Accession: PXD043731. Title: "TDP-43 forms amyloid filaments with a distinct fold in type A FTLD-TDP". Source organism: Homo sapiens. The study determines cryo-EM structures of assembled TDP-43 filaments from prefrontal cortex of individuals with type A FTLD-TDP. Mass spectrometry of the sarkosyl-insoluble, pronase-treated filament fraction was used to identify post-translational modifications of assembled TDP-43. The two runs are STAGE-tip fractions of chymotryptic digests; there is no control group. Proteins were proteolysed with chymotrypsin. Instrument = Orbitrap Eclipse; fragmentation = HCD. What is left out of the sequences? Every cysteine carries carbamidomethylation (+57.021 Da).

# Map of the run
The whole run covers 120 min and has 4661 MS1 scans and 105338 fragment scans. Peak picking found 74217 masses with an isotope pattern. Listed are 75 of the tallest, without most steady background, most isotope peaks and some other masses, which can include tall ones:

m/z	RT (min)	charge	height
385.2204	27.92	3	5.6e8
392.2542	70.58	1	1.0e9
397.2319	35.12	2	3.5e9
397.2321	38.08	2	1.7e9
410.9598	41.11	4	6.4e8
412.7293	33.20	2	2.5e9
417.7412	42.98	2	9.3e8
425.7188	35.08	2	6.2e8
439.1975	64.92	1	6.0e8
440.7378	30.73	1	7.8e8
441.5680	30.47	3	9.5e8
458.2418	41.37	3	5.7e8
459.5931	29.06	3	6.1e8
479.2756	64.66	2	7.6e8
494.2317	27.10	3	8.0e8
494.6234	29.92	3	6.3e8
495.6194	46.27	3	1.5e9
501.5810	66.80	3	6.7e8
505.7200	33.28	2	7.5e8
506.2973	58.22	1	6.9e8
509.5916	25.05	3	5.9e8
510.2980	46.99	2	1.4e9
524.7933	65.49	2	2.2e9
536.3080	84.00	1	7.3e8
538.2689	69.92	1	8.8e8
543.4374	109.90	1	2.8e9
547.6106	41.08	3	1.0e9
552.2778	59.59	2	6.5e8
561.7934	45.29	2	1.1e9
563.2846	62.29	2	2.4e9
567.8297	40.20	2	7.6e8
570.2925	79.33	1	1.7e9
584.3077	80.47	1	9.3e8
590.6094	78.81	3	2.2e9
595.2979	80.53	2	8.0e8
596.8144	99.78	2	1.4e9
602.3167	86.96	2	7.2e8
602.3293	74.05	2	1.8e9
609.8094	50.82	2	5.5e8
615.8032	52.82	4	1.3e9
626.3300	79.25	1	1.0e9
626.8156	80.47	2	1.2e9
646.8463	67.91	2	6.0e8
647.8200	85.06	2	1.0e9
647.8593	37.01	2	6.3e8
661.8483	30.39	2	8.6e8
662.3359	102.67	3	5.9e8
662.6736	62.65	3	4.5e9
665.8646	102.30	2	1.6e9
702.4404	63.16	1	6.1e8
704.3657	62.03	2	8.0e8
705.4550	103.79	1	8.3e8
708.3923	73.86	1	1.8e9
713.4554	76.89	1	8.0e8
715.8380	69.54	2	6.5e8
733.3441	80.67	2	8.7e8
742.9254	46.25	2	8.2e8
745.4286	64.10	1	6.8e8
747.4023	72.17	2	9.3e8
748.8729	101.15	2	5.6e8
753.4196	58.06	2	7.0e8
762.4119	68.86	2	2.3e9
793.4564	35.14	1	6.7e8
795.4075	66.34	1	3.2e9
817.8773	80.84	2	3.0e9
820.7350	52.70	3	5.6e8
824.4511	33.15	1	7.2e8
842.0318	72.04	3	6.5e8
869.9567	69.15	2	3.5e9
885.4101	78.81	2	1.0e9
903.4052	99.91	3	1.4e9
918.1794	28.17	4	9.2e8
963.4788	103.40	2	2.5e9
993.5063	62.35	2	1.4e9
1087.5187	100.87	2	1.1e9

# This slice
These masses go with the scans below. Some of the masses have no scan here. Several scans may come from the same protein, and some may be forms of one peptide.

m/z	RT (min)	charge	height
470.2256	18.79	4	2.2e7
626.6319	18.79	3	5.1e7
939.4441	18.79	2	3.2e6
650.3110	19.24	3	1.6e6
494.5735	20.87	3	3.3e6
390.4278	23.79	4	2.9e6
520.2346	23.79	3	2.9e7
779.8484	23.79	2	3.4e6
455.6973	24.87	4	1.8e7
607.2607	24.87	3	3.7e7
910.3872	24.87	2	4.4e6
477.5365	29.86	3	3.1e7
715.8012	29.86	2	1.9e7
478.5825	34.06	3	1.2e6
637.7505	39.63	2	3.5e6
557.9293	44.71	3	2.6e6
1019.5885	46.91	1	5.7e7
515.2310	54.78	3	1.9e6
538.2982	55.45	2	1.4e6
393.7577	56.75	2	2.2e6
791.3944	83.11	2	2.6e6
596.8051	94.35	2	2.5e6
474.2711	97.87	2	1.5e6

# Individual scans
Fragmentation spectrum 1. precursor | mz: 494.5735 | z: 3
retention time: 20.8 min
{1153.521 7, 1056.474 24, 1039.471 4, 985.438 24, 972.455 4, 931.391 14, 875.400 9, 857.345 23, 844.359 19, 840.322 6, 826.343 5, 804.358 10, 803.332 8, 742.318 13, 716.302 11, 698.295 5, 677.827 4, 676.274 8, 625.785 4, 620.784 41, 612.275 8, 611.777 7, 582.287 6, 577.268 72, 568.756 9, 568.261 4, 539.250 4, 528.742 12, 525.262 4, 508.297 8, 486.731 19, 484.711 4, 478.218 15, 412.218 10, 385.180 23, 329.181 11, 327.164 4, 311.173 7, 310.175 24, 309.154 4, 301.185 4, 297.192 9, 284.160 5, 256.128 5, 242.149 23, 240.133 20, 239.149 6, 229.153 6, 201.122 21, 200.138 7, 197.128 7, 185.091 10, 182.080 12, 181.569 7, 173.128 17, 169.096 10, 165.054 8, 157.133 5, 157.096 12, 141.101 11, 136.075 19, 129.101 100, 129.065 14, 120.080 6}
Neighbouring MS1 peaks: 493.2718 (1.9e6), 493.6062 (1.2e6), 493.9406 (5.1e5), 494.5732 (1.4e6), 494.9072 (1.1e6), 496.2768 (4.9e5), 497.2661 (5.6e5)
Peak annotations: 129.07 (b2), 136.08 (Imm-Y), 141.10 (PA-CO internal), 157.10 (SP-CO internal), 169.10 (PA internal), 173.13 (LS-CO internal), 182.08 (y1), 185.09 (SP internal), 200.14 (AK internal), 201.12 (LS internal), 242.15 (b3), 256.13 (SPA internal), 297.19 (PAK internal), 301.19 (a4), 310.18 (y2), 311.17 (b4-H2O), 329.18 (b4), 412.22 (PAKD internal), 484.71 (y8-NH3++), 525.26 (y4), 528.74 (y9++), 568.26 (y10-H2O++), 568.76 (y10-NH3++), 577.27 (y10++), 582.29 (y5), 611.78 (y11-H2O++), 612.28 (y11-NH3++), 620.78 (y11++), 742.32 (y6), 840.32 (y7-NH3), 857.35 (y7), 985.44 (y8), 1056.47 (y9), 1153.52 (y10)
Call: GALSPAKDCGSQKY
Estimated confidence: almost certain

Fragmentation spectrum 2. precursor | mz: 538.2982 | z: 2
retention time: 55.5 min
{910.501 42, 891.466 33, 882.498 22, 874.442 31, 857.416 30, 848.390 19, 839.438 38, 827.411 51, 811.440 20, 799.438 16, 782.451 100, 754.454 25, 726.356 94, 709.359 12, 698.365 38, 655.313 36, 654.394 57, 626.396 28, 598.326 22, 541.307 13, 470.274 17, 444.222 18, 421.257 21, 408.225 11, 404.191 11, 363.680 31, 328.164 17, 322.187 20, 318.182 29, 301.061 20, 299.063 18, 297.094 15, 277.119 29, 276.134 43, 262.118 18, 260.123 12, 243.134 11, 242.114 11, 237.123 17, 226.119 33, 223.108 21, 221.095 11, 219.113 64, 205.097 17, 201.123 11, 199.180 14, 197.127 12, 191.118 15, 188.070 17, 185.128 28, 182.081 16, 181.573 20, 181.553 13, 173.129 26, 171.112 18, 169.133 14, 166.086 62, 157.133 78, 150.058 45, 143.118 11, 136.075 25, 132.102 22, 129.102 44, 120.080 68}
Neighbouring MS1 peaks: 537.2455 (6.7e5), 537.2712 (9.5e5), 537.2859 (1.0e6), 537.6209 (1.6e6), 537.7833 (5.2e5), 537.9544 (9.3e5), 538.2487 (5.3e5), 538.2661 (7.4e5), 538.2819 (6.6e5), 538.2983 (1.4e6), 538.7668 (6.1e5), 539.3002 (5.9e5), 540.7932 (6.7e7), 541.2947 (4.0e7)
Peak annotations: 120.08 (Imm-F), 157.13 (a2), 166.09 (y1), 185.13 (b2), 276.13 (y2-H2O), 277.12 (y2-NH3), 404.19 (y3-H2O), 470.27 (b4), 541.31 (b5), 626.40 (a6), 654.39 (b6), 754.45 (a7), 782.45 (b7), 874.44 (y7-NH3), 891.47 (y7), 910.50 (b8)
Call: AIERALQQF
Estimated confidence: almost certain

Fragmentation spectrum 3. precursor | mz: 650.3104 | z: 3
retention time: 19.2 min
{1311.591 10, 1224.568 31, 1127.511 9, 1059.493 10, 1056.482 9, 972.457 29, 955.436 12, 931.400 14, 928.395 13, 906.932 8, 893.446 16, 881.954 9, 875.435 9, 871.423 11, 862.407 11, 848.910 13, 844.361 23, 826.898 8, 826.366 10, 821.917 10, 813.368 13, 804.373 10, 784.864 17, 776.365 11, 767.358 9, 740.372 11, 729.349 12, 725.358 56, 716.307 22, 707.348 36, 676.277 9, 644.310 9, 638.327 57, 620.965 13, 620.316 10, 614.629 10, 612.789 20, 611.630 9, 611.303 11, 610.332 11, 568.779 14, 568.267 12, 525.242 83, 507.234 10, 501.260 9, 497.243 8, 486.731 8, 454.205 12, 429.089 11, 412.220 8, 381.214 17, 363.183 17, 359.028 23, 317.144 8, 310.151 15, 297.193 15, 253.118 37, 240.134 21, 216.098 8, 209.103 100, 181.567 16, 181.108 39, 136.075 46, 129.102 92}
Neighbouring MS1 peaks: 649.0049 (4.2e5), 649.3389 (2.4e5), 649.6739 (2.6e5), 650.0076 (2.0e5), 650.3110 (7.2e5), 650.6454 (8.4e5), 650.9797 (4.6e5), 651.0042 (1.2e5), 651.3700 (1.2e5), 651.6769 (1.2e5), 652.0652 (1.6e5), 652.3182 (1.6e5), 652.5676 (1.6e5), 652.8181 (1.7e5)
Peak annotations: 136.08 (Imm-Y), 181.11 (a2), 209.10 (b2), 216.10 (SQ internal), 253.12 (y2), 297.19 (PAK internal), 310.15 (b3), 317.14 (ATSG internal), 363.18 (b8++), 381.21 (y3), 412.22 (PAKD internal), 454.21 (b5), 507.23 (b6-H2O), 525.24 (b6), 610.33 (a7), 612.79 (y11++), 620.32 (b7-H2O), 638.33 (b7), 644.31 (precursor-H2O+++), 707.35 (b8-H2O), 725.36 (b8), 784.86 (b16++), 848.91 (b17++), 862.41 (y17-NH3++), 875.44 (b10-H2O), 893.45 (b10), 928.40 (y8), 1056.48 (y9), 1127.51 (y10), 1224.57 (y11), 1311.59 (y12)
Call: HATSGALSPAKDCGSQKYA
Estimated confidence: almost certain

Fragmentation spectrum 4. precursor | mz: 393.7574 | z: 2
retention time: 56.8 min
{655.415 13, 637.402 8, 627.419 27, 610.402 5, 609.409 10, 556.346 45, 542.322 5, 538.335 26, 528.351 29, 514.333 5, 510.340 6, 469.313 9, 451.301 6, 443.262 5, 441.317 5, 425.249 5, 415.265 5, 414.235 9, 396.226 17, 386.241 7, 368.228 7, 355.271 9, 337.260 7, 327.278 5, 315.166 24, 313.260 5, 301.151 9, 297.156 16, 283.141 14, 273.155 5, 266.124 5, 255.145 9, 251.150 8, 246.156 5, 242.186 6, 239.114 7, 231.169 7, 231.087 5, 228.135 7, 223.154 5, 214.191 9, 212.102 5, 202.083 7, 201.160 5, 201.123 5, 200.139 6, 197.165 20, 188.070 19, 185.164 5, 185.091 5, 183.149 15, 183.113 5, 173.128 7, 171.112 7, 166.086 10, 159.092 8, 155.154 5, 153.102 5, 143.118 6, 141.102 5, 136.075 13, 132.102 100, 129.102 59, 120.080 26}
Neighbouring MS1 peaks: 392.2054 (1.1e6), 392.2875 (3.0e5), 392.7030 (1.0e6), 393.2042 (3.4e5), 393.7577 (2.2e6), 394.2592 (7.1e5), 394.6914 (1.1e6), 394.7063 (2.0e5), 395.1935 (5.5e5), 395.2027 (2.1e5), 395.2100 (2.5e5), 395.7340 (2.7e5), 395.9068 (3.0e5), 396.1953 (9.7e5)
Peak annotations: 132.10 (y1), 214.19 (a2), 231.17 (y2), 242.19 (b2), 283.14 (NSV-H2O internal), 297.16 (LNS-H2O internal), 301.15 (NSV internal), 315.17 (LNS internal), 327.28 (a3), 337.26 (b3-H2O), 355.27 (b3), 414.24 (y4-H2O), 441.32 (a4), 451.30 (b4-H2O), 469.31 (b4), 528.35 (a5), 538.34 (b5-H2O), 556.35 (b5), 627.42 (a6), 637.40 (b6-H2O), 655.42 (b6)
Call: KLLNSVL
Estimated confidence: about even
Also possible: KILGGSVL - about even

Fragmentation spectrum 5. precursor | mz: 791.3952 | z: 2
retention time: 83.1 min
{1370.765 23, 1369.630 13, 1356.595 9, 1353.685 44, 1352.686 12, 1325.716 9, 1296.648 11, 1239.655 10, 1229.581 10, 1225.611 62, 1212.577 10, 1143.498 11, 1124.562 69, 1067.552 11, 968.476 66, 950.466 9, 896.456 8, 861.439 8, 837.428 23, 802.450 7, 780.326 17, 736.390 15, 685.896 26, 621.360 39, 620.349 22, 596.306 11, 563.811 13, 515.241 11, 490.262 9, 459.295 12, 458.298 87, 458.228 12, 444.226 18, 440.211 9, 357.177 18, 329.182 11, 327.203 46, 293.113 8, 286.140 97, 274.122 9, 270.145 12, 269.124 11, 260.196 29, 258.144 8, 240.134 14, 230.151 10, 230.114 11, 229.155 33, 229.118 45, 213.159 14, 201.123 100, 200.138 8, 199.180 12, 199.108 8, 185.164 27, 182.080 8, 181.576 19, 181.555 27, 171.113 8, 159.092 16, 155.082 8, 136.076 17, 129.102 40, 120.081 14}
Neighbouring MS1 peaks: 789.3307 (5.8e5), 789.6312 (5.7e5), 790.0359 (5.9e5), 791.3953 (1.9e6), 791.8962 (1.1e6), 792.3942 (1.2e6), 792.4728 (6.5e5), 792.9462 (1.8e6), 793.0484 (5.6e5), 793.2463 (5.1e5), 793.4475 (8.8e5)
Peak annotations: 136.08 (Imm-Y), 171.11 (LG internal), 199.11 (PT internal), 201.12 (a2), 229.12 (b2), 230.11 (GAT internal), 230.15 (TK internal), 258.14 (a3), 260.20 (y2), 286.14 (b3), 327.20 (PTK internal), 329.18 (a4), 357.18 (b4), 440.21 (b5-H2O), 458.23 (b5), 458.30 (y4), 490.26 (YPTK internal), 515.24 (b6), 596.31 (b7-H2O), 621.36 (y5), 736.39 (y6), 837.43 (y7), 950.47 (y8-H2O), 968.48 (y8), 1067.55 (y9), 1124.56 (y10), 1225.61 (y11), 1296.65 (y12), 1353.69 (y13)
Call: DLGATGVMTDYPTKL
Estimated confidence: almost certain

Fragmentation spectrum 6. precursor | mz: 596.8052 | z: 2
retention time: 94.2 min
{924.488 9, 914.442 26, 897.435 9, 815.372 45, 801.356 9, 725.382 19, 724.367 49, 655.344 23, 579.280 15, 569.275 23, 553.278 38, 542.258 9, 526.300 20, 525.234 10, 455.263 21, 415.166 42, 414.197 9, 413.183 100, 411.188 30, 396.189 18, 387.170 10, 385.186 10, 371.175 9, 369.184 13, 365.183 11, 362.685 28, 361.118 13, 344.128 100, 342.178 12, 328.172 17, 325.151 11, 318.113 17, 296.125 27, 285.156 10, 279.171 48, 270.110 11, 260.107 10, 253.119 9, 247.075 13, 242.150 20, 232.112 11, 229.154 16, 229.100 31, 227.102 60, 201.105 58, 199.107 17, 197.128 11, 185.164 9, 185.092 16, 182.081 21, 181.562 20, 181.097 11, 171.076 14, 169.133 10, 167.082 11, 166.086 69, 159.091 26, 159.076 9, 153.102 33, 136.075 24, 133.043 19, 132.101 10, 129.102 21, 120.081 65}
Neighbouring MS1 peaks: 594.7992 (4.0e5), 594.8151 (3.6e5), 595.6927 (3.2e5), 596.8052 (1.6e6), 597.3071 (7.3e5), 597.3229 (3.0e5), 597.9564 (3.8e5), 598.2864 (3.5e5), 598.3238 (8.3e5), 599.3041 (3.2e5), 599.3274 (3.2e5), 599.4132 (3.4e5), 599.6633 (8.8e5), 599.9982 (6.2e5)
Peak annotations: no ion series assigned
Call: unassigned

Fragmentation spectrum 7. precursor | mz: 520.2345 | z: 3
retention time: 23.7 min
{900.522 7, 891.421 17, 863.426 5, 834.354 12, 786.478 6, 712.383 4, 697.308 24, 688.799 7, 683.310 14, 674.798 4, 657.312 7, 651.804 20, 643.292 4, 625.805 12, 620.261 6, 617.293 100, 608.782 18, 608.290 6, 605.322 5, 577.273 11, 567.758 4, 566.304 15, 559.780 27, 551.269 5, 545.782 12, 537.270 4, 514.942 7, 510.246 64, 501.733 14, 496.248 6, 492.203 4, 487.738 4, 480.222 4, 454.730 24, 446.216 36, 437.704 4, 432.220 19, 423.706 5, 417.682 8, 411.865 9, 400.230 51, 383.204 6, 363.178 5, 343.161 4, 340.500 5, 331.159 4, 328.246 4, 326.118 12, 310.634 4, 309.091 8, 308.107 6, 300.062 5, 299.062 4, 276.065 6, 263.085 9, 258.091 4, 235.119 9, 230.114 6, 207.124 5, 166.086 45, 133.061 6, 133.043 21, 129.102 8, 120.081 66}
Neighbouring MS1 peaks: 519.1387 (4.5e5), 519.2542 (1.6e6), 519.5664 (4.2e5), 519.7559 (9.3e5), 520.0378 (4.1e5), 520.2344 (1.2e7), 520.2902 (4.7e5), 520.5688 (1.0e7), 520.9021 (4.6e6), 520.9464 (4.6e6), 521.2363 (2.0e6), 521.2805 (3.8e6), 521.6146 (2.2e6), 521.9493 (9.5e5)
Peak annotations: 120.08 (Imm-F), 133.04 (Imm-C(cam)), 166.09 (y1), 207.12 (PH-CO internal), 235.12 (PH internal), 258.09 (PC internal), 276.07 (DC internal), 308.11 (y2-H2O), 326.12 (y2), 343.16 (QVD internal), 363.18 (PHQ internal), 383.20 (b3-NH3), 400.23 (b3), 437.70 (b7-NH3++), 446.22 (b7++), 480.22 (HQVD internal), 492.20 (PCPH internal), 501.73 (b8-NH3++), 510.25 (b8++), 551.27 (b9-NH3++), 559.78 (b9++), 577.27 (PHQVD internal), 608.29 (b10-H2O++), 608.78 (b10-NH3++), 617.29 (b10++), 620.26 (PCPHQ internal), 657.31 (b5), 688.80 (b11-NH3++), 697.31 (b11++), 863.43 (a7), 891.42 (b7)
Call: KRDPCPHQVDCF
Estimated confidence: almost certain

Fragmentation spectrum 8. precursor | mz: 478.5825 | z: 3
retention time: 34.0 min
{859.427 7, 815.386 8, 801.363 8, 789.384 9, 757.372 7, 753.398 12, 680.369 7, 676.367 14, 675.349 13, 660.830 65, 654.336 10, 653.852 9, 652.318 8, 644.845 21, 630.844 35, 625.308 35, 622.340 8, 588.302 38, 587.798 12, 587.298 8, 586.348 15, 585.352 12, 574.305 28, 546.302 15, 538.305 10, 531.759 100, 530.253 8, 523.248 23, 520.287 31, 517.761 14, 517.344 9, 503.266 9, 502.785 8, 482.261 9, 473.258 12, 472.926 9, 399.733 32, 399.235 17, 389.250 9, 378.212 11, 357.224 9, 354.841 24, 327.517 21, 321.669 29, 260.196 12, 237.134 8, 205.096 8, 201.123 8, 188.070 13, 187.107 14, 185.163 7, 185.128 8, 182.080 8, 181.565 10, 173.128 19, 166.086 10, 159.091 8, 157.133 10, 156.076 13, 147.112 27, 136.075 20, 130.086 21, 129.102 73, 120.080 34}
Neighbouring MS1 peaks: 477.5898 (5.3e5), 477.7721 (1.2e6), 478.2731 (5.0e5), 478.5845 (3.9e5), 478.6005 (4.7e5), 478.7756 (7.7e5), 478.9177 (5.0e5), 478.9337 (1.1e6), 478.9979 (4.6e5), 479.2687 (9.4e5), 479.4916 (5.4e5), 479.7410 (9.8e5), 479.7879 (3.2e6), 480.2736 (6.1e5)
Peak annotations: 120.08 (Imm-F), 157.13 (a2), 166.09 (y1), 185.13 (b2), 503.27 (y4-NH3), 520.29 (y4), 625.31 (y10++), 652.32 (y11-NH3++), 660.83 (y11++), 676.37 (y6), 815.39 (b7)
Call: IACRQEGVPRTF
Estimated confidence: almost certain

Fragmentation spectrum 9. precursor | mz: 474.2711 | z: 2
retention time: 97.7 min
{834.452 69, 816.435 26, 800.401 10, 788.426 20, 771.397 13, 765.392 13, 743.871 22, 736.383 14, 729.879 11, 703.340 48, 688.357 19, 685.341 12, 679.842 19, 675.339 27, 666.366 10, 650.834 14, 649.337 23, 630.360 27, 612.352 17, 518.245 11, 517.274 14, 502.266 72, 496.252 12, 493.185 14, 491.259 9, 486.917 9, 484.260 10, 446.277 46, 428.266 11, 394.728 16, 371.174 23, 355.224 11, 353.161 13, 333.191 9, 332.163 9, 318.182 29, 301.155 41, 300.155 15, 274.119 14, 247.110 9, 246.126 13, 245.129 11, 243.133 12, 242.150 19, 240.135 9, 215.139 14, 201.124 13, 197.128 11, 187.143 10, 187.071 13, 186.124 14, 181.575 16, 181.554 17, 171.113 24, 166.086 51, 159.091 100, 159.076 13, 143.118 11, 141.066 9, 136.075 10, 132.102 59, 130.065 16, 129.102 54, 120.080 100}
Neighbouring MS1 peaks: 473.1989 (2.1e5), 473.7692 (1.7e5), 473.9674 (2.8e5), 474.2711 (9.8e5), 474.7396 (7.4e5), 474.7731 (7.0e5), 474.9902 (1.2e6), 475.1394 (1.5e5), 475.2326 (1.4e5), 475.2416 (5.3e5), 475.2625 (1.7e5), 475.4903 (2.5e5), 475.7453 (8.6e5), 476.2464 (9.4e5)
Peak annotations: 120.08 (Imm-F), 132.10 (y1), 143.12 (a2), 159.09 (Imm-W), 171.11 (b2), 186.12 (GK internal), 245.13 (FP internal), 246.13 (SW-CO internal), 274.12 (SW internal), 318.18 (y2), 332.16 (FPS internal), 333.19 (GKF internal), 353.16 (PSW-H2O internal), 371.17 (PSW internal), 428.27 (b4-H2O), 446.28 (b4), 484.26 (y4-H2O), 502.27 (y4), 612.35 (b6-H2O), 630.36 (b6), 649.34 (y5), 816.44 (b7), 834.45 (y7)
Call: IGKFPSWL
Estimated confidence: highly likely
Also possible: KGFLPSWL - less likely

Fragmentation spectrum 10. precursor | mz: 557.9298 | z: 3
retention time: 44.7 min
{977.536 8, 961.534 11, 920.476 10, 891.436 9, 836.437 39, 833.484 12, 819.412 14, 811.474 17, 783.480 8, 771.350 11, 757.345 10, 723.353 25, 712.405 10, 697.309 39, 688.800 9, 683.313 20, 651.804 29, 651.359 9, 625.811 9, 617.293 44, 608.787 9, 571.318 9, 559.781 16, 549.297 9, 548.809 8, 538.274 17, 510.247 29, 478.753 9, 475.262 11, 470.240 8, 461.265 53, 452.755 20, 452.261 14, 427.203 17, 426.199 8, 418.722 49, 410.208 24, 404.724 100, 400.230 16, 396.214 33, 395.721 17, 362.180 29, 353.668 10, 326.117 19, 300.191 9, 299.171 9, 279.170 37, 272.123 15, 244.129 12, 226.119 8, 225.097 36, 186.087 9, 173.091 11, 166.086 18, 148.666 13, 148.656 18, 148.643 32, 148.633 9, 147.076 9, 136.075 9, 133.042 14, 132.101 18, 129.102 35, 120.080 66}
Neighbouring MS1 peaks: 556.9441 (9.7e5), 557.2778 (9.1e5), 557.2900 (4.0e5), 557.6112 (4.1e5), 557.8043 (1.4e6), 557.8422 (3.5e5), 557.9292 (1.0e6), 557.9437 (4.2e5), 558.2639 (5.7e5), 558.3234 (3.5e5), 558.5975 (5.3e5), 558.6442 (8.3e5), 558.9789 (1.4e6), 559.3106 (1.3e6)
Relative to scan 7, this peptide measures about 113.09 Da heavier. The peaks in common include that scan's b3, b8++, b9++, b10++ and b11++. Moved by the same mass: that scan's y1 to 279.17 (y2 here).
Peak annotations: 120.08 (Imm-F), 132.10 (y1), 133.04 (Imm-C(cam)), 279.17 (y2), 400.23 (b3), 510.25 (b8++), 559.78 (b9++), 617.29 (b10++), 688.80 (b11-NH3++), 697.31 (b11++)
Call: KRDPCPHQVDCFL
Estimated confidence: almost certain

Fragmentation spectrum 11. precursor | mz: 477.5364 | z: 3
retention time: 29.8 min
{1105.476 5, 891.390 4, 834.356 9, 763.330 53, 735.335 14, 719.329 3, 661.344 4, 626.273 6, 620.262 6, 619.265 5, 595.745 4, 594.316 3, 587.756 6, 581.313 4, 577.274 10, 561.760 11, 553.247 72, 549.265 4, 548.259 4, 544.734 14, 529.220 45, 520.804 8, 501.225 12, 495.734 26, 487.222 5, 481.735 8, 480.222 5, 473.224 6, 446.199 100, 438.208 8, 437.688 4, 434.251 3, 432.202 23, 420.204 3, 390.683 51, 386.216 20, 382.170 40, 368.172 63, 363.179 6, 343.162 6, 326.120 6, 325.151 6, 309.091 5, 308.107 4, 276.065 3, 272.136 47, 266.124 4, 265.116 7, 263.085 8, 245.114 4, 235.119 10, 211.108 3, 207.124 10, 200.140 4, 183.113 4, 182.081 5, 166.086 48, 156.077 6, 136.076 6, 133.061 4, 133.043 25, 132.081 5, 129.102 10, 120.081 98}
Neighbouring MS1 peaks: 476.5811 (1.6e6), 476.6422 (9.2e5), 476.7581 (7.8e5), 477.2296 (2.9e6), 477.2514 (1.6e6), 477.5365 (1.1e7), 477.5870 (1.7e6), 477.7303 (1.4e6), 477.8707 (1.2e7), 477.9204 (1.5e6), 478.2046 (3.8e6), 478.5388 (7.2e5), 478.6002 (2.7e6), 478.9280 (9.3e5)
Against scan 7, this peptide measures about 128.09 Da lighter. The peaks in common include scan 7's y1 and y2. Shifted by that mass, divided by the ion's charge: that scan's b3 to 272.14 (b2 here), b5 to 529.22 (b4 here), b7 to 763.33 (b6 here), b7++ to 382.17 (b6++ here), b8++ to 446.20 (b7++ here).
Peak annotations: 120.08 (Imm-F), 133.04 (Imm-C(cam)), 166.09 (y1), 207.12 (PH-CO internal), 235.12 (PH internal), 265.12 (b4++), 266.12 (HQ internal), 272.14 (b2), 276.07 (DC internal), 308.11 (y2-H2O), 326.12 (y2), 343.16 (QVD internal), 363.18 (PHQ internal), 382.17 (b6++), 437.69 (b7-NH3++), 446.20 (b7++), 480.22 (HQVD internal), 487.22 (b8-NH3++), 495.73 (b8++), 501.23 (a4), 529.22 (b4), 544.73 (b9-NH3++), 553.25 (b9++), 577.27 (PHQVD internal), 620.26 (PCPHQ internal), 626.27 (b5), 719.33 (PCPHQV internal), 735.34 (a6), 763.33 (b6), 891.39 (b7), 1105.48 (b9)
Call: RDPCPHQVDCF
Estimated confidence: almost certain

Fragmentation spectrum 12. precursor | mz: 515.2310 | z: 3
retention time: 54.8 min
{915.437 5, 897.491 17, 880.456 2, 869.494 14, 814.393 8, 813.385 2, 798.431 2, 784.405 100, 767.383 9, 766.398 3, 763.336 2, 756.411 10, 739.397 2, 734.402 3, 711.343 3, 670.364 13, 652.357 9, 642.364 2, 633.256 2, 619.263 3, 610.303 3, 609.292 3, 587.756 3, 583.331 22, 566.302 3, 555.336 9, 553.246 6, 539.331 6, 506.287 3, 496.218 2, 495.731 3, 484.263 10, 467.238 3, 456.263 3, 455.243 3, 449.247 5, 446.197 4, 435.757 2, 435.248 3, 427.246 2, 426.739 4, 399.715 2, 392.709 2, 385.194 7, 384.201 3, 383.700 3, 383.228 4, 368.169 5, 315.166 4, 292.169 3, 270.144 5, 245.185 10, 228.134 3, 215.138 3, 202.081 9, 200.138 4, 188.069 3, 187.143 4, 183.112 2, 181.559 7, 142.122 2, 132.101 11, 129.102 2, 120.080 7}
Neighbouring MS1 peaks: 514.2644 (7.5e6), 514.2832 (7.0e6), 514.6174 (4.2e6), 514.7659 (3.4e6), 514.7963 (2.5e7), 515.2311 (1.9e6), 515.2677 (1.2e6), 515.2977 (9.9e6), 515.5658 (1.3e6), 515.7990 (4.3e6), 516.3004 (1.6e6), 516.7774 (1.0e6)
Against scan 11, the neutral mass is about 113.08 Da heavier. Recurring here: scan 11's b6, b7++, b8++ and b9++.
Peak annotations: 120.08 (Imm-F), 132.10 (y1), 446.20 (b7++), 495.73 (b8++), 553.25 (b9++), 633.26 (b10++), 763.34 (b6)
Call: RDPCPHQVDCFL
Estimated confidence: highly likely

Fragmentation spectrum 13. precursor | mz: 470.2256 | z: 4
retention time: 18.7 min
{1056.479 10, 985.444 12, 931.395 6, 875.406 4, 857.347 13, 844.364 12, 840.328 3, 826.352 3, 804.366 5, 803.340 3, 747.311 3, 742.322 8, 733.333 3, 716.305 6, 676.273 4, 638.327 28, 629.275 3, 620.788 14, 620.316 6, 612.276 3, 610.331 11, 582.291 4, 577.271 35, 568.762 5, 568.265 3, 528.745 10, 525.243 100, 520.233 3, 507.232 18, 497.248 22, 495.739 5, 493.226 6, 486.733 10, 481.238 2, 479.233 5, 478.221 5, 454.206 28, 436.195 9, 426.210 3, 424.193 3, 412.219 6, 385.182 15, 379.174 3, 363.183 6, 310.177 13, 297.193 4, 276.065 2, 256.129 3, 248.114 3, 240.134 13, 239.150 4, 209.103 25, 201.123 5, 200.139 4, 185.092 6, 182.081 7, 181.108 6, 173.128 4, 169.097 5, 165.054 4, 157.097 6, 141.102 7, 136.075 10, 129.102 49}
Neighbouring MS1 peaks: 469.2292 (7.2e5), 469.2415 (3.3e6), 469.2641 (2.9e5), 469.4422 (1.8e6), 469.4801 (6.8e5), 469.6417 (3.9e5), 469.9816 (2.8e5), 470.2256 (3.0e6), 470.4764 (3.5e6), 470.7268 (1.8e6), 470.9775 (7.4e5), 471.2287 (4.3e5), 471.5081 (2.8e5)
Relative to scan 3, the neutral mass is about 71.04 Da lighter. Recurring here: that scan's b2, b5, b6, b7 and b8++. Moved by the same mass: that scan's y2 to 182.08 (y1 here), y3 to 310.18 (y2 here), y8 to 857.35 (y7 here), y9 to 985.44 (y8 here), y10 to 1056.48 (y9 here).
Peak annotations: 136.08 (Imm-Y), 141.10 (PA-CO internal), 157.10 (SP-CO internal), 169.10 (PA internal), 173.13 (LS-CO internal), 181.11 (a2), 182.08 (y1), 185.09 (SP internal), 200.14 (AK internal), 201.12 (LS internal), 209.10 (b2), 256.13 (SPA internal), 276.07 (DC internal), 297.19 (PAK internal), 310.18 (y2), 363.18 (b8++), 379.17 (b4-H2O), 385.18 (y10+++), 412.22 (PAKD internal), 426.21 (a5), 436.20 (b5-H2O), 454.21 (b5), 493.23 (y8++), 497.25 (a6), 507.23 (b6-H2O), 520.23 (y9-NH3++), 525.24 (b6), 528.75 (y9++), 568.27 (y10-H2O++), 568.76 (y10-NH3++), 577.27 (y10++), 582.29 (y5), 610.33 (a7), 612.28 (y11-NH3++), 620.32 (b7-H2O), 620.79 (y11++), 629.28 (PAKDCG internal), 638.33 (b7), 742.32 (y6), 840.33 (y7-NH3), 857.35 (y7), 985.44 (y8), 1056.48 (y9)
Call: HATSGALSPAKDCGSQKY
Estimated confidence: almost certain

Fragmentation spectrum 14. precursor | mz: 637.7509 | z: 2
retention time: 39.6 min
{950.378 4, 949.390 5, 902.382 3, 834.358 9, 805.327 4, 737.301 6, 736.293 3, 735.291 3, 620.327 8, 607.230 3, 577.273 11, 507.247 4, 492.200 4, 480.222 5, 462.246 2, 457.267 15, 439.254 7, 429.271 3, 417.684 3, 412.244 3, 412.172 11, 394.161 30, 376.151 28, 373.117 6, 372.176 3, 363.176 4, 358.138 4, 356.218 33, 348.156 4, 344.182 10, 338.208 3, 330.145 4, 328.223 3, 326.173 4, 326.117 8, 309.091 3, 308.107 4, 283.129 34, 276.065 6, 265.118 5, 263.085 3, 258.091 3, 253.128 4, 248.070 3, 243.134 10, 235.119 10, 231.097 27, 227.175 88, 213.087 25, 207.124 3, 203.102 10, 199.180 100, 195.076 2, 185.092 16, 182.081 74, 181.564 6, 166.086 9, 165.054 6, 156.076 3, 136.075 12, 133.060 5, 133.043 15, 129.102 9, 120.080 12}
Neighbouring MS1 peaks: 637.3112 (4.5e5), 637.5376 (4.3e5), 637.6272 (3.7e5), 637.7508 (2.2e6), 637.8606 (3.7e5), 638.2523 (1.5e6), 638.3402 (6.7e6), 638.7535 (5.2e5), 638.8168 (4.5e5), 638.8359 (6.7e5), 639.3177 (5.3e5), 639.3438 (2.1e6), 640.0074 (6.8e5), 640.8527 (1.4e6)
Relative to scan 11, this peptide measures about 156.10 Da lighter. The peaks in common include scan 11's y1 and y2. Moved by the same mass, divided by the ion's charge: that scan's b4 to 373.12 (b3 here), b6 to 607.23 (b5 here), b7 to 735.29 (b6 here), b8++ to 417.68 (b7++ here), b9 to 949.39 (b8 here).
Peak annotations: 120.08 (Imm-F), 133.04 (Imm-C(cam)), 166.09 (y1), 185.09 (a2), 195.08 (b2-H2O), 213.09 (b2), 308.11 (y2-H2O), 326.12 (y2), 373.12 (b3), 394.16 (y6-H2O++), 417.68 (b7++), 607.23 (b5), 735.29 (b6), 805.33 (y6), 834.36 (b7), 902.38 (y7), 949.39 (b8)
Call: DPCPHQVDCF
Estimated confidence: almost certain

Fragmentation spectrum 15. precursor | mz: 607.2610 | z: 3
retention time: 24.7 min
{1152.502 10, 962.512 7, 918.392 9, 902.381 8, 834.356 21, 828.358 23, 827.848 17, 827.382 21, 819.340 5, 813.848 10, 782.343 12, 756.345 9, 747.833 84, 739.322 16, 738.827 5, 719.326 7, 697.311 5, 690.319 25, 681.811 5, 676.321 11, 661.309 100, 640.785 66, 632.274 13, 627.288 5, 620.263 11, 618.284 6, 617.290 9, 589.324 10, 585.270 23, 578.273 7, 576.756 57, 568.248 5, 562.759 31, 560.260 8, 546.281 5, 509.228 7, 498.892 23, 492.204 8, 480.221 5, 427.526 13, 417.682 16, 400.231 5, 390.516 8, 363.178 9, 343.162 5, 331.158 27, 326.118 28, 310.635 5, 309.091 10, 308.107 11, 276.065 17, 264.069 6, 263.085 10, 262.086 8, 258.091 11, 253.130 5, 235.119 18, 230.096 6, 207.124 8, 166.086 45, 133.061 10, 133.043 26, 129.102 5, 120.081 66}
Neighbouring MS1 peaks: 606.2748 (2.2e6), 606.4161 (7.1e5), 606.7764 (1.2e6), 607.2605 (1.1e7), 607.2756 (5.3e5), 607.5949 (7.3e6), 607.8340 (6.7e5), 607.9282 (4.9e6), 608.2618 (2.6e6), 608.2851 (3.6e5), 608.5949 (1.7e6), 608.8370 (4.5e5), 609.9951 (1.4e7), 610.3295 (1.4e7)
Against scan 7, this peptide measures about 261.08 Da heavier. Recurring here: scan 7's y1 and y2. Shifted by that mass, divided by the ion's charge: scan 7's b3 to 661.31 (b5 here), b5 to 918.39 (b7 here), b7 to 1152.50 (b9 here), b7++ to 576.76 (b9++ here), b8++ to 640.79 (b10++ here).
Peak annotations: 120.08 (Imm-F), 133.04 (Imm-C(cam)), 166.09 (y1), 207.12 (PH-CO internal), 230.10 (PC-CO internal), 235.12 (PH internal), 258.09 (PC internal), 262.09 (b2), 276.07 (DC internal), 308.11 (y2-H2O), 326.12 (y2), 331.16 (b5++), 343.16 (QVD internal), 363.18 (PHQ internal), 400.23 (KRD internal), 480.22 (HQVD internal), 492.20 (PCPH internal), 546.28 (b4), 560.26 (CKRD internal), 568.25 (b9-NH3++), 576.76 (b9++), 620.26 (PCPHQ internal), 632.27 (b10-NH3++), 640.79 (b10++), 661.31 (b5), 681.81 (b11-NH3++), 690.32 (b11++), 719.33 (PCPHQV internal), 738.83 (b12-H2O++), 739.32 (b12-NH3++), 747.83 (b12++), 819.34 (b13-NH3++), 827.85 (b13++), 902.38 (y7), 918.39 (b7), 1152.50 (b9)
Call: TCKRDPCPHQVDCF
Estimated confidence: almost certain

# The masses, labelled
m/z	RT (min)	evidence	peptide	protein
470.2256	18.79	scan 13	HATSGALSPAKDCGSQKY	GJA1
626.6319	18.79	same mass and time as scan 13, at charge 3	HATSGALSPAKDCGSQKY	GJA1
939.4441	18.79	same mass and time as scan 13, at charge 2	HATSGALSPAKDCGSQKY	GJA1
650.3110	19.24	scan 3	HATSGALSPAKDCGSQKYA	GJA1
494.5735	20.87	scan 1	GALSPAKDCGSQKY	GJA1
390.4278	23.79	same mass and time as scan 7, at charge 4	KRDPCPHQVDCF	GJA1
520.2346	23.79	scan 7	KRDPCPHQVDCF	GJA1
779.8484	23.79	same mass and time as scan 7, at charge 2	KRDPCPHQVDCF	GJA1
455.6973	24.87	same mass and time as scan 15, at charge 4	TCKRDPCPHQVDCF	GJA1
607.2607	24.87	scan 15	TCKRDPCPHQVDCF	GJA1
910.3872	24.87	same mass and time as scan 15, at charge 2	TCKRDPCPHQVDCF	GJA1
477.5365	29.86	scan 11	RDPCPHQVDCF	GJA1
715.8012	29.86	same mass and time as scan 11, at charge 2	RDPCPHQVDCF	GJA1
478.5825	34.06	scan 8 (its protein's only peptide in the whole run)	IACRQEGVPRTF	GTF2B (rests on one peptide)
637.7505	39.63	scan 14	DPCPHQVDCF	GJA1
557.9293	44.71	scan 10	KRDPCPHQVDCFL	GJA1
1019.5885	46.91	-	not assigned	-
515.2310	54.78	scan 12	RDPCPHQVDCFL	GJA1
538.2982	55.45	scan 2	AIERALQQF	SUPT6H
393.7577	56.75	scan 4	KLLNSVL (only a guess)	-
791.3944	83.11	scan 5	DLGATGVMTDYPTKL	GDPD1
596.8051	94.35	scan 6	not assigned	-
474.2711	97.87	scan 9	IGKFPSWL	-

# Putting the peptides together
- Scans 1, 3, 7, 10, 11, 12, 13, 14 and 15: 9 peptides of Gap junction alpha-1 protein (GJA1, P17302). These scans cover residues 186-200 and 248-266 of its 382 residues.